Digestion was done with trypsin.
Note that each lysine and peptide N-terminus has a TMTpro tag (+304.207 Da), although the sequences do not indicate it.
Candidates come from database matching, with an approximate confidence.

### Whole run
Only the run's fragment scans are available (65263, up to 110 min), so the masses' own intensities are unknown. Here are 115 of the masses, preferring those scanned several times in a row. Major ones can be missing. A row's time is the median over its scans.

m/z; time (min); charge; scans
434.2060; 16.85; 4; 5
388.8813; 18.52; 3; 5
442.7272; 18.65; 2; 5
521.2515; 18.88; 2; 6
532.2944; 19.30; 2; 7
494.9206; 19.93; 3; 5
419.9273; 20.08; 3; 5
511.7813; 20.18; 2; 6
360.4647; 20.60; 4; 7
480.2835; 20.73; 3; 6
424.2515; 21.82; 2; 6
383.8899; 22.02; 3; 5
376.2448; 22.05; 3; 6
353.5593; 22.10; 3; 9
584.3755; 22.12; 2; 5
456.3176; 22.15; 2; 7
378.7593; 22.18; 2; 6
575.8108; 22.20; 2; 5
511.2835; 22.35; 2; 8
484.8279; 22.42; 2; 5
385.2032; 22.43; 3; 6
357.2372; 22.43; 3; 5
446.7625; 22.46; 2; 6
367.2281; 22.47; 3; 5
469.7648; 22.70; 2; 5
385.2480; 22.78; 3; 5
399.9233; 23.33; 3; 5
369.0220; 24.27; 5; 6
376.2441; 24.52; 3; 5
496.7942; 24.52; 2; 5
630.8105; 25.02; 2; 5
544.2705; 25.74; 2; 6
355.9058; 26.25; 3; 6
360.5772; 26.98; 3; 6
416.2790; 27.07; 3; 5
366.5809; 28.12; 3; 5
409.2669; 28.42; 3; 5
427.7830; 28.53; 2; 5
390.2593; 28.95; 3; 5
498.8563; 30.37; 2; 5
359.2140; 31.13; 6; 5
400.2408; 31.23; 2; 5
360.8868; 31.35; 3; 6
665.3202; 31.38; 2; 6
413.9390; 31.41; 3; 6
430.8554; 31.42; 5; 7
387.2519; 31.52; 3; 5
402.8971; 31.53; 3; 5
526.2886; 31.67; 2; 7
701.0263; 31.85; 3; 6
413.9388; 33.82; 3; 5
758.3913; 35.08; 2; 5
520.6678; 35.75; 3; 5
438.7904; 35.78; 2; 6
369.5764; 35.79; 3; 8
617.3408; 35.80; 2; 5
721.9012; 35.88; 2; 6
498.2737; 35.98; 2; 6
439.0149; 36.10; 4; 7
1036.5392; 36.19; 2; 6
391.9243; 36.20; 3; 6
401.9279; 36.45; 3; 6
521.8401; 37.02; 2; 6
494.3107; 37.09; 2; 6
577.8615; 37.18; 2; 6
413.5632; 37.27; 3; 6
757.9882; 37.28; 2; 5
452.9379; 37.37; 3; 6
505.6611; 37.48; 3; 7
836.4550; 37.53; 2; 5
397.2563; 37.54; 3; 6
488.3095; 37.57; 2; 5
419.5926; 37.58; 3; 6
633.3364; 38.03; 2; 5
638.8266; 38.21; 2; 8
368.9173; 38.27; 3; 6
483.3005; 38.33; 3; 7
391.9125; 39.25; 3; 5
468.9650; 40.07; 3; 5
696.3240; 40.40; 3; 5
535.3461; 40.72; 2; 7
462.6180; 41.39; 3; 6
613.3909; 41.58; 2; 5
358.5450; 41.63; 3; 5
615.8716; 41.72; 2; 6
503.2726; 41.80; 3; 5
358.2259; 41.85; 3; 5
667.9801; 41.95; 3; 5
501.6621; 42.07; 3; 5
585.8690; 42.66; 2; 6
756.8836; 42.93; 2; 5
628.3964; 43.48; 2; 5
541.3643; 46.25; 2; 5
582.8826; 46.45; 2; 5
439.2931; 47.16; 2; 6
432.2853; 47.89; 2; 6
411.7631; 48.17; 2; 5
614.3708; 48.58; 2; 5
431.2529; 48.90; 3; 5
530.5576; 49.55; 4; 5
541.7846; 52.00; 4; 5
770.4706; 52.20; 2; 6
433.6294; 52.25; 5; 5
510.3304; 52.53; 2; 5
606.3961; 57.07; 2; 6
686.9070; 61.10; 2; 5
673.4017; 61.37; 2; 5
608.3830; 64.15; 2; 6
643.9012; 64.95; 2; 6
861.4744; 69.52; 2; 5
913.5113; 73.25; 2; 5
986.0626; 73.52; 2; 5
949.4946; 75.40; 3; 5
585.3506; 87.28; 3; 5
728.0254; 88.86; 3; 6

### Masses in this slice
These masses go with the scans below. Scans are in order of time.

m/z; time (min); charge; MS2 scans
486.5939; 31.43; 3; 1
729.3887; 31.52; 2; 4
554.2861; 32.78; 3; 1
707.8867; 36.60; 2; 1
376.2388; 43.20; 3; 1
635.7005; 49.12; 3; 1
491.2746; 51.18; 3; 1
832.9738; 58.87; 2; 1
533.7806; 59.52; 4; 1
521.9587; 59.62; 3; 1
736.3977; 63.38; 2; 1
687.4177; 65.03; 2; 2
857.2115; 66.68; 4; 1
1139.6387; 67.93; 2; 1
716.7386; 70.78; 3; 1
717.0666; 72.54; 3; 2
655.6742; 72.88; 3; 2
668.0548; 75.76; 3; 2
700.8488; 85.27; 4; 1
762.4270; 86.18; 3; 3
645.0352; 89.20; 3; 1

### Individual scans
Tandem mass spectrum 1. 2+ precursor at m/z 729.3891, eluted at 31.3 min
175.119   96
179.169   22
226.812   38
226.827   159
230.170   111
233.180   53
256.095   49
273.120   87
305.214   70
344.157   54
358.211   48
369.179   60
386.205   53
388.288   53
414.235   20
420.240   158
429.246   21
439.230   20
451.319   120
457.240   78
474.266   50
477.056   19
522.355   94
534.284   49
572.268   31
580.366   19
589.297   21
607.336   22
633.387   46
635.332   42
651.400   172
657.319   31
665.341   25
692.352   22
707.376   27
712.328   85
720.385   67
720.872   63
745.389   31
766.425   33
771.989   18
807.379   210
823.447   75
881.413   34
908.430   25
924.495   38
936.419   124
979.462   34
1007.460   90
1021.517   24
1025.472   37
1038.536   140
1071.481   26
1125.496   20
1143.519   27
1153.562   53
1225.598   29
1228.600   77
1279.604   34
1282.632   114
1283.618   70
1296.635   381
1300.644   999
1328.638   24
Fragment matches: {"451.32": "y1", "522.36": "y2", "651.40": "y3", "766.43": "y4", "823.45": "y5", "924.50": "y6", "1038.54": "y7", "420.24": "b1", "534.28": "b2", "635.33": "b3", "692.35": "b4", "807.38": "b5", "936.42": "b6", "1007.46": "b7", "633.39": "y3-18", "1021.52": "y7-17", "607.34": "a3", "908.43": "a6", "979.46": "a7", "720.39": "precursor-18^2+", "720.87": "precursor-17^2+", "273.12": "internal-NTG", "305.21": "whole tag"}
Suggested sequence: DNTGDEAK
Estimated confidence: 0.99

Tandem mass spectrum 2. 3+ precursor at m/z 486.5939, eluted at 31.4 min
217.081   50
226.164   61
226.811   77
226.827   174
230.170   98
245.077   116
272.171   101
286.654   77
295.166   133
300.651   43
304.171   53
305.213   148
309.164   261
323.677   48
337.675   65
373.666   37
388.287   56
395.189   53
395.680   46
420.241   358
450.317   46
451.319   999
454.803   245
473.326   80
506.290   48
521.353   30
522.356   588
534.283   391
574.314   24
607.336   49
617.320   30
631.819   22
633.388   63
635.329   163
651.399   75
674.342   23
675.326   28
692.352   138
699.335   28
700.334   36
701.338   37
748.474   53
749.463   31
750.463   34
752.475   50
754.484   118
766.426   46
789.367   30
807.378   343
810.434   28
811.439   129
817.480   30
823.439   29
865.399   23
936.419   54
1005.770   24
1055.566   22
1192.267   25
Same neutral mass as scan 1, at another charge and at about the same time. Recurring here: that scan's b4, b5, b6, y1, y2, y3, y4 and y5.
Fragment matches: {"451.32": "y1", "226.16": "y1^2+", "522.36": "y2", "651.40": "y3", "766.43": "y4", "823.44": "y5", "420.24": "b1", "534.28": "b2", "635.33": "b3", "692.35": "b4", "807.38": "b5", "936.42": "b6", "633.39": "y3-18", "617.32": "b3-18", "674.34": "b4-18", "675.33": "b4-17", "789.37": "b5-18", "506.29": "a2", "607.34": "a3", "217.08": "internal-DE-28", "245.08": "internal-DE", "305.21": "whole tag"}
Suggested sequence: DNTGDEAK
Estimated confidence: 0.99

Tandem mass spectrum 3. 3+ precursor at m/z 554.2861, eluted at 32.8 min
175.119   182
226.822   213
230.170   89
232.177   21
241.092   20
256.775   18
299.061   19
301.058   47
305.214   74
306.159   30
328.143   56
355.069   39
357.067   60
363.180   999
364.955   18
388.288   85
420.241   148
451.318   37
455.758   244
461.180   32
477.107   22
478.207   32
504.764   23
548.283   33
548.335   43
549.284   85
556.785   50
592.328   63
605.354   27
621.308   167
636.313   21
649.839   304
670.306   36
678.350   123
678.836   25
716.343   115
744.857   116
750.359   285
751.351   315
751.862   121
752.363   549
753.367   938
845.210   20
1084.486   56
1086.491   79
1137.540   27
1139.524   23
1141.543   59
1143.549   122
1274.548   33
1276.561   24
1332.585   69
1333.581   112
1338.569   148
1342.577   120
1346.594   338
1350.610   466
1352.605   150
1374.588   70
Fragment matches: {"175.12": "y1", "306.16": "y2", "363.18": "y3", "478.21": "y4", "455.76": "y5^2+", "556.79": "y7^2+", "621.31": "y8^2+", "420.24": "b1", "549.28": "b2", "636.31": "b3", "592.33": "b5^2+", "649.84": "b6^2+", "678.35": "b7^2+", "461.18": "y4-17", "548.28": "precursor-18^3+", "605.35": "internal-KDG", "305.21": "whole tag"}
Suggested sequence: DESDKDGMR
Estimated confidence: 0.99

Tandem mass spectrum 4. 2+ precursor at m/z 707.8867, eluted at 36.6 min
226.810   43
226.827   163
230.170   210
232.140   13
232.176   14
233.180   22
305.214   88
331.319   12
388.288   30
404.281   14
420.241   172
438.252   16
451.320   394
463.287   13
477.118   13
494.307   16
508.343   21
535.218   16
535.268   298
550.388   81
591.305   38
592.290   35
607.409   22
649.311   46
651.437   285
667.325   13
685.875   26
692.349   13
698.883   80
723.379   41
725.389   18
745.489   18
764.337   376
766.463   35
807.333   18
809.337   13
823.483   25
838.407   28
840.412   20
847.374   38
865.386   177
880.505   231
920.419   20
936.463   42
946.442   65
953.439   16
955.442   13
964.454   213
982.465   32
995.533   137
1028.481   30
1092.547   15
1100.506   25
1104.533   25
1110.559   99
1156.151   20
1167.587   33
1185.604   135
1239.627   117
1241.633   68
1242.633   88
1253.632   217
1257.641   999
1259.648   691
Fragment matches: {"451.32": "y1", "550.39": "y2", "651.44": "y3", "766.46": "y4", "823.48": "y5", "880.51": "y6", "995.53": "y7", "420.24": "b1", "535.27": "b2", "592.29": "b3", "649.31": "b4", "764.34": "b5", "865.39": "b6", "964.45": "b7", "847.37": "b6-18", "946.44": "b7-18", "936.46": "a7", "698.88": "precursor-18^2+", "305.21": "whole tag"}
Suggested sequence: DDGGDTVK
Estimated confidence: 0.99

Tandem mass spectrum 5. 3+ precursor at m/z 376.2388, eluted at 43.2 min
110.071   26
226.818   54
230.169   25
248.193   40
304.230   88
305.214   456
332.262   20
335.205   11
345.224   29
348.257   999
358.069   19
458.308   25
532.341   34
Fragment matches: {"345.22": "y3", "458.31": "y4", "532.34": "b2", "335.21": "b3^2+", "110.07": "Imm-H", "305.21": "whole tag"}
Suggested sequence: INHLAVR
Estimated confidence: 0.90

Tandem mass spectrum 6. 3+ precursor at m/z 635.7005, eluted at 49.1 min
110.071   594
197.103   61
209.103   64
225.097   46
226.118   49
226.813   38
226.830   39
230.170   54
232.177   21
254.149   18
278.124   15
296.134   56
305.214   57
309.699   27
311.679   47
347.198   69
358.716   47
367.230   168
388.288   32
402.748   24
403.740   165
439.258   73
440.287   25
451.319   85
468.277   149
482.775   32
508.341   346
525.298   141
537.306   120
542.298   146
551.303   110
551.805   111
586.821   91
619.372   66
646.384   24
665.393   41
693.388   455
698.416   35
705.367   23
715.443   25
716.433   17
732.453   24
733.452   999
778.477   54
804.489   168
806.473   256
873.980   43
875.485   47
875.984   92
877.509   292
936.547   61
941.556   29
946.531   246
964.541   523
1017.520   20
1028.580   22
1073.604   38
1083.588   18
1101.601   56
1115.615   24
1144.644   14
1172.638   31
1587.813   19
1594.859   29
Fragment matches: {"451.32": "y1", "508.34": "y2", "733.45": "y4", "367.23": "y4^2+", "804.49": "y5", "402.75": "y5^2+", "941.56": "y6", "1028.58": "y7", "468.28": "b1", "525.30": "b2", "693.39": "b4", "806.47": "b5", "877.51": "b6", "964.54": "b7", "1101.60": "b8", "551.30": "b8^2+", "1172.64": "b9", "586.82": "b9^2+", "619.37": "y3-17", "715.44": "y4-18", "358.72": "y4-17^2+", "946.53": "b7-18", "1083.59": "b8-18", "542.30": "b8-18^2+", "440.29": "a1", "665.39": "a4", "778.48": "a5", "936.55": "a7", "1073.60": "a8", "1144.64": "a9", "197.10": "internal-SH-28", "209.10": "internal-HA", "225.10": "internal-SH", "226.12": "internal-PQ", "278.12": "internal-ASH-18", "296.13": "internal-ASH", "110.07": "Imm-H", "305.21": "whole tag", "551.81": "b8^2+ iso1"}
Suggested sequence: YGPALASHAPQGK
Estimated confidence: 0.99

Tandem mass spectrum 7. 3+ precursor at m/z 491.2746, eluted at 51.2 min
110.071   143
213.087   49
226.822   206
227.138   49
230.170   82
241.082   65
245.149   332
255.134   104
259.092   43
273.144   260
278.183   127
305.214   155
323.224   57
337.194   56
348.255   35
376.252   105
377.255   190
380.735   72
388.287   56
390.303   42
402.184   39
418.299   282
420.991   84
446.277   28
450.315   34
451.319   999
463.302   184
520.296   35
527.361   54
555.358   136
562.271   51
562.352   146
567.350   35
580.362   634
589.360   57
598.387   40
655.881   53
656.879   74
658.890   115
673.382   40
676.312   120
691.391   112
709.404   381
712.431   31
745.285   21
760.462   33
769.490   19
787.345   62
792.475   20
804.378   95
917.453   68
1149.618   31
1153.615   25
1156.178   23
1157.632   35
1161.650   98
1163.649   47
Fragment matches: {"562.27": "y5", "676.31": "y6", "804.38": "y7", "917.45": "y8", "418.30": "b1", "555.36": "b2", "278.18": "b2^2+", "787.35": "y7-17", "390.30": "a1", "527.36": "a2", "110.07": "Imm-H", "305.21": "whole tag"}
Suggested sequence: LHLQNGGSWR
Estimated confidence: 0.75
Lower-ranked matches: something unlisted (0.25)

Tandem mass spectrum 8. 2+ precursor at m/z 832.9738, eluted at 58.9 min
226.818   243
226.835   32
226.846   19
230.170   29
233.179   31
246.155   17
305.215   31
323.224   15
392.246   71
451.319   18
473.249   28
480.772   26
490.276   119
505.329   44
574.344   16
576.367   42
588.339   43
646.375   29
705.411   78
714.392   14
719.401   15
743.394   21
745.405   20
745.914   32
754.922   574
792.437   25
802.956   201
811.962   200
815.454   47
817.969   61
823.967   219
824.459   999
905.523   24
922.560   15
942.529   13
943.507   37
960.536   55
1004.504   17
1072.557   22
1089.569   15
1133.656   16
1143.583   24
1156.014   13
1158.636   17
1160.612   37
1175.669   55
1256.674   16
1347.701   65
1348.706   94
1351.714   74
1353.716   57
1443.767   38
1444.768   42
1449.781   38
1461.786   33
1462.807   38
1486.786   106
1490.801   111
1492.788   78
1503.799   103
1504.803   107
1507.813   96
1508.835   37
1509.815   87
Fragment matches: {"246.16": "y2", "490.28": "y4", "646.38": "y5", "960.54": "y8", "480.77": "y8^2+", "1089.57": "y9", "1160.61": "y10", "392.25": "b1", "505.33": "b2", "576.37": "b3", "705.41": "b4", "792.44": "b5", "905.52": "b6", "1175.67": "b8", "588.34": "b8^2+", "745.91": "b11^2+", "473.25": "y4-17", "743.39": "y6-17", "942.53": "y8-18", "943.51": "y8-17", "1072.56": "y9-17", "1143.58": "y10-17", "1256.67": "y11-17", "1158.64": "b8-17", "823.97": "precursor-18^2+", "824.46": "precursor-17^2+", "305.22": "whole tag"}
Suggested sequence: SIAESLNRPFAR
Estimated confidence: 0.99

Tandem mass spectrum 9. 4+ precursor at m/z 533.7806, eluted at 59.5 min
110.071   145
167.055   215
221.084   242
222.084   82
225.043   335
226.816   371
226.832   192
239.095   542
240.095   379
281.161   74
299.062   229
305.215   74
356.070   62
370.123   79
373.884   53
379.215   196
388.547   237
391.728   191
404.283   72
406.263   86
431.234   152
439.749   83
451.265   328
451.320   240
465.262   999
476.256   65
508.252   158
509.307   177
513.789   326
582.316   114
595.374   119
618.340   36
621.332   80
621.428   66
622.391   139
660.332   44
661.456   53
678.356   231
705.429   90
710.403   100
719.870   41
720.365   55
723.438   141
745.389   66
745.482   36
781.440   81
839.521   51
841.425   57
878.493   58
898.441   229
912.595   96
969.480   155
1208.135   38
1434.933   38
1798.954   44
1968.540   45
Fragment matches: {"508.25": "y4", "621.33": "y5", "678.36": "y6", "841.43": "y7", "898.44": "y8", "969.48": "y9", "391.73": "b4^2+", "465.26": "b5^2+", "513.79": "b6^2+", "582.32": "b7^2+", "388.55": "b7^3+", "431.23": "b9^3+", "110.07": "Imm-H", "305.22": "whole tag"}
Suggested sequence: RYGTFPHAGYGLGFER
Estimated confidence: 0.99

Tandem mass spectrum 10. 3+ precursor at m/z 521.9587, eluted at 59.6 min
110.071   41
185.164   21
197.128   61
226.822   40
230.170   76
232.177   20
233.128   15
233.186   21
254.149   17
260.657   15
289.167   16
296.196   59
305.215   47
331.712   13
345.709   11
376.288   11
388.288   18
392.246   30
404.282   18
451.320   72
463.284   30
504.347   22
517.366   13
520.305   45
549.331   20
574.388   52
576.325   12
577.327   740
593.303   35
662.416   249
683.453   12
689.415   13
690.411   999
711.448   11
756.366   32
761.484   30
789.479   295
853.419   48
Fragment matches: {"593.30": "y5", "756.37": "y6", "853.42": "y7", "404.28": "b1", "517.37": "b2", "574.39": "b3", "711.45": "b4", "376.29": "a1", "683.45": "a4", "110.07": "Imm-H", "305.22": "whole tag"}
Suggested sequence: VLGHPYGFVDR
Estimated confidence: 0.90

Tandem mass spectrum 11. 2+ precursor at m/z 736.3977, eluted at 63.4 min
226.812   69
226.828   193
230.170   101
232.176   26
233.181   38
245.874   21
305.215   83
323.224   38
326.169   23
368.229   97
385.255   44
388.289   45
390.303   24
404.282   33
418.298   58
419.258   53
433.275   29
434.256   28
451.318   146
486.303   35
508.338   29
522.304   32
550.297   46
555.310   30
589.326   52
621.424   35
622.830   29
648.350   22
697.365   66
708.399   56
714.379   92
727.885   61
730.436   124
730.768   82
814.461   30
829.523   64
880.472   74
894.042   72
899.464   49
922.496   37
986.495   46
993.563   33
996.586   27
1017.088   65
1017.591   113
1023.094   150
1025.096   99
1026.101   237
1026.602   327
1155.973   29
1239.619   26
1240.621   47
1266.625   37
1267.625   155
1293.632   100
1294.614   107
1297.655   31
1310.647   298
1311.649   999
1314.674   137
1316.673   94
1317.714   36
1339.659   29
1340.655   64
Fragment matches: {"385.26": "y3", "486.30": "y4", "922.50": "y8", "419.26": "b1", "550.30": "b2", "697.37": "b3", "899.46": "b5", "986.50": "b6", "368.23": "y3-17", "522.30": "a2", "727.89": "precursor-17^2+", "305.22": "whole tag"}
Suggested sequence: NMFTTSTPLR
Estimated confidence: 0.90

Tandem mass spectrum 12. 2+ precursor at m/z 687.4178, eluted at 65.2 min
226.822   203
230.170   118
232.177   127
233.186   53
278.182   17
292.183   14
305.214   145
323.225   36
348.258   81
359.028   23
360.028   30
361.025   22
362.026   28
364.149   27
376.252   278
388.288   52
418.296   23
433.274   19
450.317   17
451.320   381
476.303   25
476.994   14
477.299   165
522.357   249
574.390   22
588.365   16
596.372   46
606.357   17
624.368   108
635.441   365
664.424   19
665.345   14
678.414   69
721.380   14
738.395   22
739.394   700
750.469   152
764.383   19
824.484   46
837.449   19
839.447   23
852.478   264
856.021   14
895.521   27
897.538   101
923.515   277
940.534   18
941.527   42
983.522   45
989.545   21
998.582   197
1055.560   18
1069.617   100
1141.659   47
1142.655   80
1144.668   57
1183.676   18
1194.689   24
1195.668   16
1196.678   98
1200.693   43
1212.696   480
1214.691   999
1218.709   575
Fragment matches: {"451.32": "y1", "522.36": "y2", "635.44": "y3", "750.47": "y4", "897.54": "y5", "998.58": "y6", "376.25": "b1", "477.30": "b2", "624.37": "b3", "739.39": "b4", "852.48": "b5", "923.52": "b6", "606.36": "b3-18", "721.38": "b4-18", "348.26": "a1", "596.37": "a3", "824.48": "a5", "895.52": "a6", "678.41": "precursor-18^2+", "364.15": "internal-TFD", "305.21": "whole tag"}
Suggested sequence: ATFDLAK
Estimated confidence: 0.99

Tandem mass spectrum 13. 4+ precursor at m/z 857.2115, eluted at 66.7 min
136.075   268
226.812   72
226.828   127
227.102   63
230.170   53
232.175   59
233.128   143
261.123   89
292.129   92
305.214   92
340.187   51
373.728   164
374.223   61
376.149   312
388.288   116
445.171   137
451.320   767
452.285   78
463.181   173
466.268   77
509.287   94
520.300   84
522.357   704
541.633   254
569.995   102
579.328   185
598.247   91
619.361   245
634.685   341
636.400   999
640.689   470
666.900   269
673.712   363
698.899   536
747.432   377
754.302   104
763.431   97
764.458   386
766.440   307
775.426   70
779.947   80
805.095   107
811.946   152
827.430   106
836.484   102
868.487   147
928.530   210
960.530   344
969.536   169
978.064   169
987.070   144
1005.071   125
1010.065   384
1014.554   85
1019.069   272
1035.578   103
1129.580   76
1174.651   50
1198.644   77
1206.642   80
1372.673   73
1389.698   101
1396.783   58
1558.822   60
Fragment matches: {"451.32": "y1", "522.36": "y2", "636.40": "y3", "764.46": "y4", "1014.55": "y6", "1129.58": "y7", "1389.70": "y9", "452.29": "b1", "827.43": "b4", "1396.78": "b6", "698.90": "b6^2+", "466.27": "b6^3+", "747.43": "b7^2+", "811.95": "b8^2+", "541.63": "b8^3+", "868.49": "b9^2+", "579.33": "b9^3+", "969.54": "b11^2+", "1019.07": "b12^2+", "1206.64": "b15^2+", "374.22": "y4-17^2+", "1372.67": "y9-17", "763.43": "b4-64", "960.53": "b11-18^2+", "1010.07": "b12-18^2+", "227.10": "internal-PE", "233.13": "internal-PY-28", "261.12": "internal-PY", "292.13": "internal-YQ", "340.19": "internal-PEI", "376.15": "internal-PYD", "463.18": "internal-PYDS", "754.30": "internal-PYDSYQ", "136.08": "Imm-Y", "305.21": "whole tag"}
Suggested sequence: FIM[Oxidation]DKHPEITTVPYDSYQNAK
Estimated confidence: 0.99

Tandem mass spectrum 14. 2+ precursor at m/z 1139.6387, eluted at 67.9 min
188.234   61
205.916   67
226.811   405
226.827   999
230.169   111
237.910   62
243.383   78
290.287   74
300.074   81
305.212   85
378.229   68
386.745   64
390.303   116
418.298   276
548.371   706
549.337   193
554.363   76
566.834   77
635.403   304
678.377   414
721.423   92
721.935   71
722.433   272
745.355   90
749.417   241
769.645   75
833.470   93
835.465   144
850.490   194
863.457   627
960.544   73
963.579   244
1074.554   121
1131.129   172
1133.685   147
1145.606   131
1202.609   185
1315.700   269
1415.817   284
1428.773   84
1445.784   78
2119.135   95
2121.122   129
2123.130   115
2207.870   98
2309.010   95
Fragment matches: {"548.37": "y2", "635.40": "y3", "722.43": "y4", "850.49": "y5", "963.58": "y6", "1133.69": "y8", "1415.82": "y11", "418.30": "b1", "549.34": "b2", "678.38": "b3", "749.42": "b4", "863.46": "b5", "1074.55": "b7", "1145.61": "b8", "1202.61": "b9", "1315.70": "b10", "1428.77": "b11", "833.47": "y5-17", "390.30": "a1", "721.42": "a4", "835.47": "a5", "1131.13": "precursor-17^2+", "305.21": "whole tag"}
Suggested sequence: LMEANPNAGIIQSSPK
Estimated confidence: 0.99

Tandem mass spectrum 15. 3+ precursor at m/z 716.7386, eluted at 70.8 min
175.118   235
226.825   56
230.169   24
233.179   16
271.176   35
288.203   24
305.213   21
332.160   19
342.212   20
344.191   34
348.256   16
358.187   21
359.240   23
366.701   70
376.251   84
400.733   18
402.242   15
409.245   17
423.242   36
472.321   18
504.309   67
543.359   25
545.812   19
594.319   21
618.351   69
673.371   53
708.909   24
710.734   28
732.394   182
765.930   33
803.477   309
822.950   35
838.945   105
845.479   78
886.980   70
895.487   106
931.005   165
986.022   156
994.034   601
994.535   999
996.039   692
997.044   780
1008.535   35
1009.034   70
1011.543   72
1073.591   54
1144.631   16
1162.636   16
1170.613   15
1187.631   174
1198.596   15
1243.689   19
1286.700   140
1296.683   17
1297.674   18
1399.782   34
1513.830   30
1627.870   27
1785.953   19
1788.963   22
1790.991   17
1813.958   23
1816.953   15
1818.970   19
Fragment matches: {"175.12": "y1", "288.20": "y2", "359.24": "y3", "472.32": "y4", "543.36": "y5", "803.48": "y7", "402.24": "y7^2+", "545.81": "y9^2+", "708.91": "y12^2+", "765.93": "y13^2+", "822.95": "y14^2+", "886.98": "y15^2+", "376.25": "b1", "504.31": "b2", "618.35": "b3", "732.39": "b4", "845.48": "b5", "673.37": "b9^2+", "838.95": "b12^2+", "895.49": "b13^2+", "931.01": "b14^2+", "271.18": "y2-17", "342.21": "y3-17", "1073.59": "y9-17", "1187.63": "y10-17", "594.32": "y10-17^2+", "1286.70": "y11-17", "1399.78": "y12-17", "1513.83": "y13-17", "1627.87": "y14-17", "348.26": "a1", "710.73": "precursor-18^3+", "332.16": "internal-PYA", "305.21": "whole tag"}
Suggested sequence: AQNNIVNMRPYALALR
Estimated confidence: 0.99

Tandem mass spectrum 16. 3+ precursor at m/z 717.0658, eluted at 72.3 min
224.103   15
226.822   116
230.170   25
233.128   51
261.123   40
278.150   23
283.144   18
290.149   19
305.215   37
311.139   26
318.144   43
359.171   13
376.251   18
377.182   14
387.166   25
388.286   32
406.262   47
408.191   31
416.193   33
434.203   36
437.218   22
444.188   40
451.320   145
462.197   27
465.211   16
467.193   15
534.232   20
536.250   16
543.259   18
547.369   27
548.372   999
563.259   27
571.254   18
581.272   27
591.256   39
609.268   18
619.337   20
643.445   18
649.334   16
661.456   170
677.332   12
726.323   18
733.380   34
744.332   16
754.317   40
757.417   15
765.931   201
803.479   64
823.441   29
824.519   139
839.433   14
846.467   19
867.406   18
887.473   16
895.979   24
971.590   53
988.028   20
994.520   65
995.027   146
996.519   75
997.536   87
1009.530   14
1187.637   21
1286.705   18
Against scan 15, this peptide measures about 0.98 Da heavier. Shared peaks include that scan's b1, y7 and y13^2+. Moved by the same mass, divided by the ion's charge: that scan's b3 to 619.34, b4 to 733.38, b5 to 846.47, b12^2+ to 839.43, b13^2+ to 895.98.
Fragment matches: {"803.48": "y7", "765.93": "y13^2+", "823.44": "y14^2+", "887.47": "y15^2+", "376.25": "b1", "619.34": "b3", "733.38": "b4", "846.47": "b5", "839.43": "b12^2+", "895.98": "b13^2+", "988.03": "b15^2+", "1187.64": "y10-17", "1286.71": "y11-17", "757.42": "y13-17^2+", "305.22": "whole tag"}
Suggested sequence: AQN[Deamidated]NIVNMRPYALALR
Estimated confidence: 0.85
Lower-ranked matches: something unlisted (0.15)

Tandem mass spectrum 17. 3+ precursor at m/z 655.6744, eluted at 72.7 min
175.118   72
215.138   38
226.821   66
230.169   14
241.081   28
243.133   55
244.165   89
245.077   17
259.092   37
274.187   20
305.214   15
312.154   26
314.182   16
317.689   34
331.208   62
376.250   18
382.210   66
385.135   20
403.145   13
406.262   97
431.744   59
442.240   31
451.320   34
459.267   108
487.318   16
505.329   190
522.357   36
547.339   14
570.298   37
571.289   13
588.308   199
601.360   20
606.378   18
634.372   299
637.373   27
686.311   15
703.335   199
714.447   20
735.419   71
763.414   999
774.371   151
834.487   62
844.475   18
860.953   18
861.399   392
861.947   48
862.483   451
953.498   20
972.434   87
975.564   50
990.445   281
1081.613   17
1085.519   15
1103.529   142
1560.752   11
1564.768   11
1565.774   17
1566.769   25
Fragment matches: {"175.12": "y1", "274.19": "y2", "331.21": "y3", "459.27": "y4", "588.31": "y5", "703.34": "y6", "774.37": "y7", "861.40": "y8", "990.45": "y9", "1103.53": "y10", "406.26": "b1", "505.33": "b2", "634.37": "b3", "763.41": "b4", "862.48": "b5", "975.56": "b6", "314.18": "y3-17", "442.24": "y4-17", "570.30": "y5-18", "686.31": "y6-17", "972.43": "y9-18", "1085.52": "y10-18", "487.32": "b2-18", "844.48": "b5-18", "606.38": "a3", "735.42": "a4", "834.49": "a5", "215.14": "internal-LE-28", "241.08": "internal-EE-18", "243.13": "internal-LE", "245.08": "internal-DE", "259.09": "internal-EE", "403.15": "internal-ESAD", "305.21": "whole tag"}
Suggested sequence: TVEEVLESADEQGVR
Estimated confidence: 0.99

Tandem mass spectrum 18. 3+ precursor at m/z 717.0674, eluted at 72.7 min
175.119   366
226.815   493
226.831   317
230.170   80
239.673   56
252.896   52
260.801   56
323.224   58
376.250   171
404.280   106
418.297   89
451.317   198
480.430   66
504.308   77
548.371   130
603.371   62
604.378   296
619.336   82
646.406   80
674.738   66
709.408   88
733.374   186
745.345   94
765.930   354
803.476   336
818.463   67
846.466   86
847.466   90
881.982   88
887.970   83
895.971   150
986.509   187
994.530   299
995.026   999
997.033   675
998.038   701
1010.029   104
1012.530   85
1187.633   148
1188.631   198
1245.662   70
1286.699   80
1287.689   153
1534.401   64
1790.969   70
Same precursor as scan 16 and at about the same time. Shared peaks include that scan's b1, b3, b4, b5, b13^2+, y7 and y13^2+.
Fragment matches: {"175.12": "y1", "803.48": "y7", "765.93": "y13^2+", "376.25": "b1", "504.31": "b2", "619.34": "b3", "733.37": "b4", "846.47": "b5", "1790.97": "b13", "895.97": "b13^2+", "1187.63": "y10-17", "1286.70": "y11-17", "818.46": "a5", "847.47": "b5 iso1", "1188.63": "y10-17 iso1"}
Suggested sequence: AQN[Deamidated]NIVNMRPYALALR
Estimated confidence: 0.98

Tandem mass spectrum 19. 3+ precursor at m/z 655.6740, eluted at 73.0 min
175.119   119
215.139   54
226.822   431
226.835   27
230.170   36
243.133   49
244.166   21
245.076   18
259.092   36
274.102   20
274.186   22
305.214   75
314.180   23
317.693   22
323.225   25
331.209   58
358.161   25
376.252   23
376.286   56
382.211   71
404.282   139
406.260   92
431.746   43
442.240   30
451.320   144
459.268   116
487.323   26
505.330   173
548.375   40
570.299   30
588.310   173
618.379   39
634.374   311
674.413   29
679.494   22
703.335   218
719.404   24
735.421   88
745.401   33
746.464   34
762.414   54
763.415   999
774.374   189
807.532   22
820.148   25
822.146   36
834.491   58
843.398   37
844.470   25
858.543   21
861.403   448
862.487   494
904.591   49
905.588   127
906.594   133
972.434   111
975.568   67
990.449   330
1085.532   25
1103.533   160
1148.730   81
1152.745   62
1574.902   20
The same precursor as scan 17 and at about the same time. Shared peaks include scan 17's y3, y4, y5, y6, y7, y8, y9 and y10.
Fragment matches: {"175.12": "y1", "274.19": "y2", "331.21": "y3", "459.27": "y4", "588.31": "y5", "703.34": "y6", "774.37": "y7", "861.40": "y8", "990.45": "y9", "1103.53": "y10", "406.26": "b1", "505.33": "b2", "634.37": "b3", "763.42": "b4", "862.49": "b5", "975.57": "b6", "314.18": "y3-17", "442.24": "y4-17", "570.30": "y5-18", "843.40": "y8-18", "972.43": "y9-18", "487.32": "b2-18", "745.40": "b4-18", "844.47": "b5-18", "735.42": "a4", "834.49": "a5", "215.14": "internal-LE-28", "243.13": "internal-LE", "245.08": "internal-DE", "259.09": "internal-EE", "274.10": "internal-SAD", "358.16": "internal-VEE", "305.21": "whole tag"}
Suggested sequence: TVEEVLESADEQGVR
Estimated confidence: 0.99

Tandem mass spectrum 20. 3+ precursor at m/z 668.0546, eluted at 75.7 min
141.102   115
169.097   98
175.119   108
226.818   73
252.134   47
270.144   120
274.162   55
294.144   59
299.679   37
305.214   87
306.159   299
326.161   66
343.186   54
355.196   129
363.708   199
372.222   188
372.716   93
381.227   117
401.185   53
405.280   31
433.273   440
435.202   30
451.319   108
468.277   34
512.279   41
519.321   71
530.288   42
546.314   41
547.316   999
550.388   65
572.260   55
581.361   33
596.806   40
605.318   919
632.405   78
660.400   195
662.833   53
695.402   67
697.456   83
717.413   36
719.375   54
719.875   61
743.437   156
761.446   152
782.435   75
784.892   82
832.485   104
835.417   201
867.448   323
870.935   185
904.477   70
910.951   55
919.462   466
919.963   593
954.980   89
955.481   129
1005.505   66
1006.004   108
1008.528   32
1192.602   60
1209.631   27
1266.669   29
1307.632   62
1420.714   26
Fragment matches: {"451.32": "y1", "550.39": "y2", "697.46": "y3", "468.28": "b1", "581.36": "b2", "695.40": "b3", "782.44": "b4", "1008.53": "b6", "305.21": "whole tag"}
Suggested sequence: YLNSPETPVFVK
Estimated confidence: 0.90
Likely co-fragmented peptide: QNLTAPATMIDWRPVVHEMR (4+, m/z 668.10): y1 175.12, y2 306.16, y3 435.20, b2 547.32, y4 572.26, b3 660.40, b4 761.45, b5 832.49, y7 867.45, y9 1209.63

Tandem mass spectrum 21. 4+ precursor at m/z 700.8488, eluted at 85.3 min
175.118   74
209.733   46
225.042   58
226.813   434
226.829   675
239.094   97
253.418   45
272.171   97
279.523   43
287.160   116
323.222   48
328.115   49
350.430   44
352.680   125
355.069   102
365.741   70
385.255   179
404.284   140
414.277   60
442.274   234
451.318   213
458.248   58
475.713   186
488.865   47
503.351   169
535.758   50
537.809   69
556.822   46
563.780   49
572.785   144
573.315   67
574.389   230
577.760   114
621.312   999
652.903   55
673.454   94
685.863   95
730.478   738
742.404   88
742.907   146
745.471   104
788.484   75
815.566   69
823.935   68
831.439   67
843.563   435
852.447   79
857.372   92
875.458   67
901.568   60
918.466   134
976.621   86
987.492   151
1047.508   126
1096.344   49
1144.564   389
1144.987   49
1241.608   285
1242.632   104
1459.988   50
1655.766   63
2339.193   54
Fragment matches: {"175.12": "y1", "556.82": "y7^2+", "685.86": "y9^2+", "742.40": "y10^2+", "823.94": "y11^2+", "852.45": "y12^2+", "442.27": "b1", "573.32": "b2", "287.16": "b2^2+", "352.68": "b3^2+", "475.71": "b5^2+", "577.76": "b7^2+", "414.28": "a1", "742.91": "y10^2+ iso1"}
Suggested sequence: HMMMDFGYLEETFEAGKR
Estimated confidence: 0.90

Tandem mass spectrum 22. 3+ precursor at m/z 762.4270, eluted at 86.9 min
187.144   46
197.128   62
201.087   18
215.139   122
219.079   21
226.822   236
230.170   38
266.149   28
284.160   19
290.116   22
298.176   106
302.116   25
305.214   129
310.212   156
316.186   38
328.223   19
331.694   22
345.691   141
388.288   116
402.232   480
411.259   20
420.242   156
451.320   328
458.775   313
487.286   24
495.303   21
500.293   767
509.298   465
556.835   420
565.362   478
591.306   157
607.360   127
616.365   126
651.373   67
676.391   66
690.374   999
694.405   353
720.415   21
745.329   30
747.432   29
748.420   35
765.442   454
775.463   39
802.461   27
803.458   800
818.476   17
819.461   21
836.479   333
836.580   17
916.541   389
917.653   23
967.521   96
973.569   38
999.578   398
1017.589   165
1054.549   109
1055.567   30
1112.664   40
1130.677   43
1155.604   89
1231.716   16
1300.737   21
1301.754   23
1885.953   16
Fragment matches: {"451.32": "y1", "565.36": "y2", "694.41": "y3", "765.44": "y4", "836.48": "y5", "967.52": "y6", "1054.55": "y7", "1155.60": "y8", "420.24": "b1", "591.31": "b4", "690.37": "b5", "803.46": "b6", "916.54": "b7", "1017.59": "b8", "1130.68": "b9", "1231.72": "b10", "676.39": "y3-18", "747.43": "y4-18", "748.42": "y4-17", "818.48": "y5-18", "999.58": "b8-18", "1112.66": "b9-18", "1300.74": "b11-18", "775.46": "a6", "187.14": "internal-LT-28", "197.13": "internal-LT-18", "201.09": "internal-AE", "215.14": "internal-LT", "219.08": "internal-SM", "290.12": "internal-SMA", "298.18": "internal-TIT-18", "310.21": "internal-ILT-18", "316.19": "internal-TIT", "328.22": "internal-ILT", "305.21": "whole tag"}
Suggested sequence: N[Deamidated]GGGVILTITSMAAENK
Estimated confidence: 0.99

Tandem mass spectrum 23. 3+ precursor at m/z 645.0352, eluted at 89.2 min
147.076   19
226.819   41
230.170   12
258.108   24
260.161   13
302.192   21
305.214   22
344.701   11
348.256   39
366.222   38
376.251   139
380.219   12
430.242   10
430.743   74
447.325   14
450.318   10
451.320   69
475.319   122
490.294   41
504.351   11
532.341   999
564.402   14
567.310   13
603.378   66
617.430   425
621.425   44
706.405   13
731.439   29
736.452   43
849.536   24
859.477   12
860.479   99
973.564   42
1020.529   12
Fragment matches: {"147.08": "y1", "260.16": "y2", "376.25": "b1", "706.41": "b4", "1020.53": "b7", "348.26": "a1", "305.21": "whole tag"}
Suggested sequence: AQTTAENIINTLVIQ
Estimated confidence: 0.90
Likely co-fragmented peptide: NALQELIIDGIK (3+, m/z 645.73): y1 451.32, b2 490.29, y2 564.40, b3 603.38, y3 621.43, b4 731.44, y4 736.45, y5 849.54, b5 860.48, b6 973.56

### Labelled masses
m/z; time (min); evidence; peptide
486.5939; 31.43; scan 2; DNTGDEAK
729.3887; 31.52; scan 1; DNTGDEAK
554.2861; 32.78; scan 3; DESDKDGMR
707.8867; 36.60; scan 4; DDGGDTVK
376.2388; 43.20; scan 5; INHLAVR
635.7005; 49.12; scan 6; YGPALASHAPQGK
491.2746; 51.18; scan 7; LHLQNGGSWR (uncertain)
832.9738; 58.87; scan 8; SIAESLNRPFAR
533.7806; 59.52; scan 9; RYGTFPHAGYGLGFER
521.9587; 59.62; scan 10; VLGHPYGFVDR
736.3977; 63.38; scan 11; NMFTTSTPLR
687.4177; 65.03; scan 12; ATFDLAK
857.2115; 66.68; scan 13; FIM[Oxidation]DKHPEITTVPYDSYQNAK
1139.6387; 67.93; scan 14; LMEANPNAGIIQSSPK
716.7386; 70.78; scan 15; AQNNIVNMRPYALALR
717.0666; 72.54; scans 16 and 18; AQN[Deamidated]NIVNMRPYALALR
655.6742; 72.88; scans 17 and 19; TVEEVLESADEQGVR
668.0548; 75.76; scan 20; YLNSPETPVFVK
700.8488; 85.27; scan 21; HMMMDFGYLEETFEAGKR
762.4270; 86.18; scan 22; N[Deamidated]GGGVILTITSMAAENK
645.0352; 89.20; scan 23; AQTTAENIINTLVIQ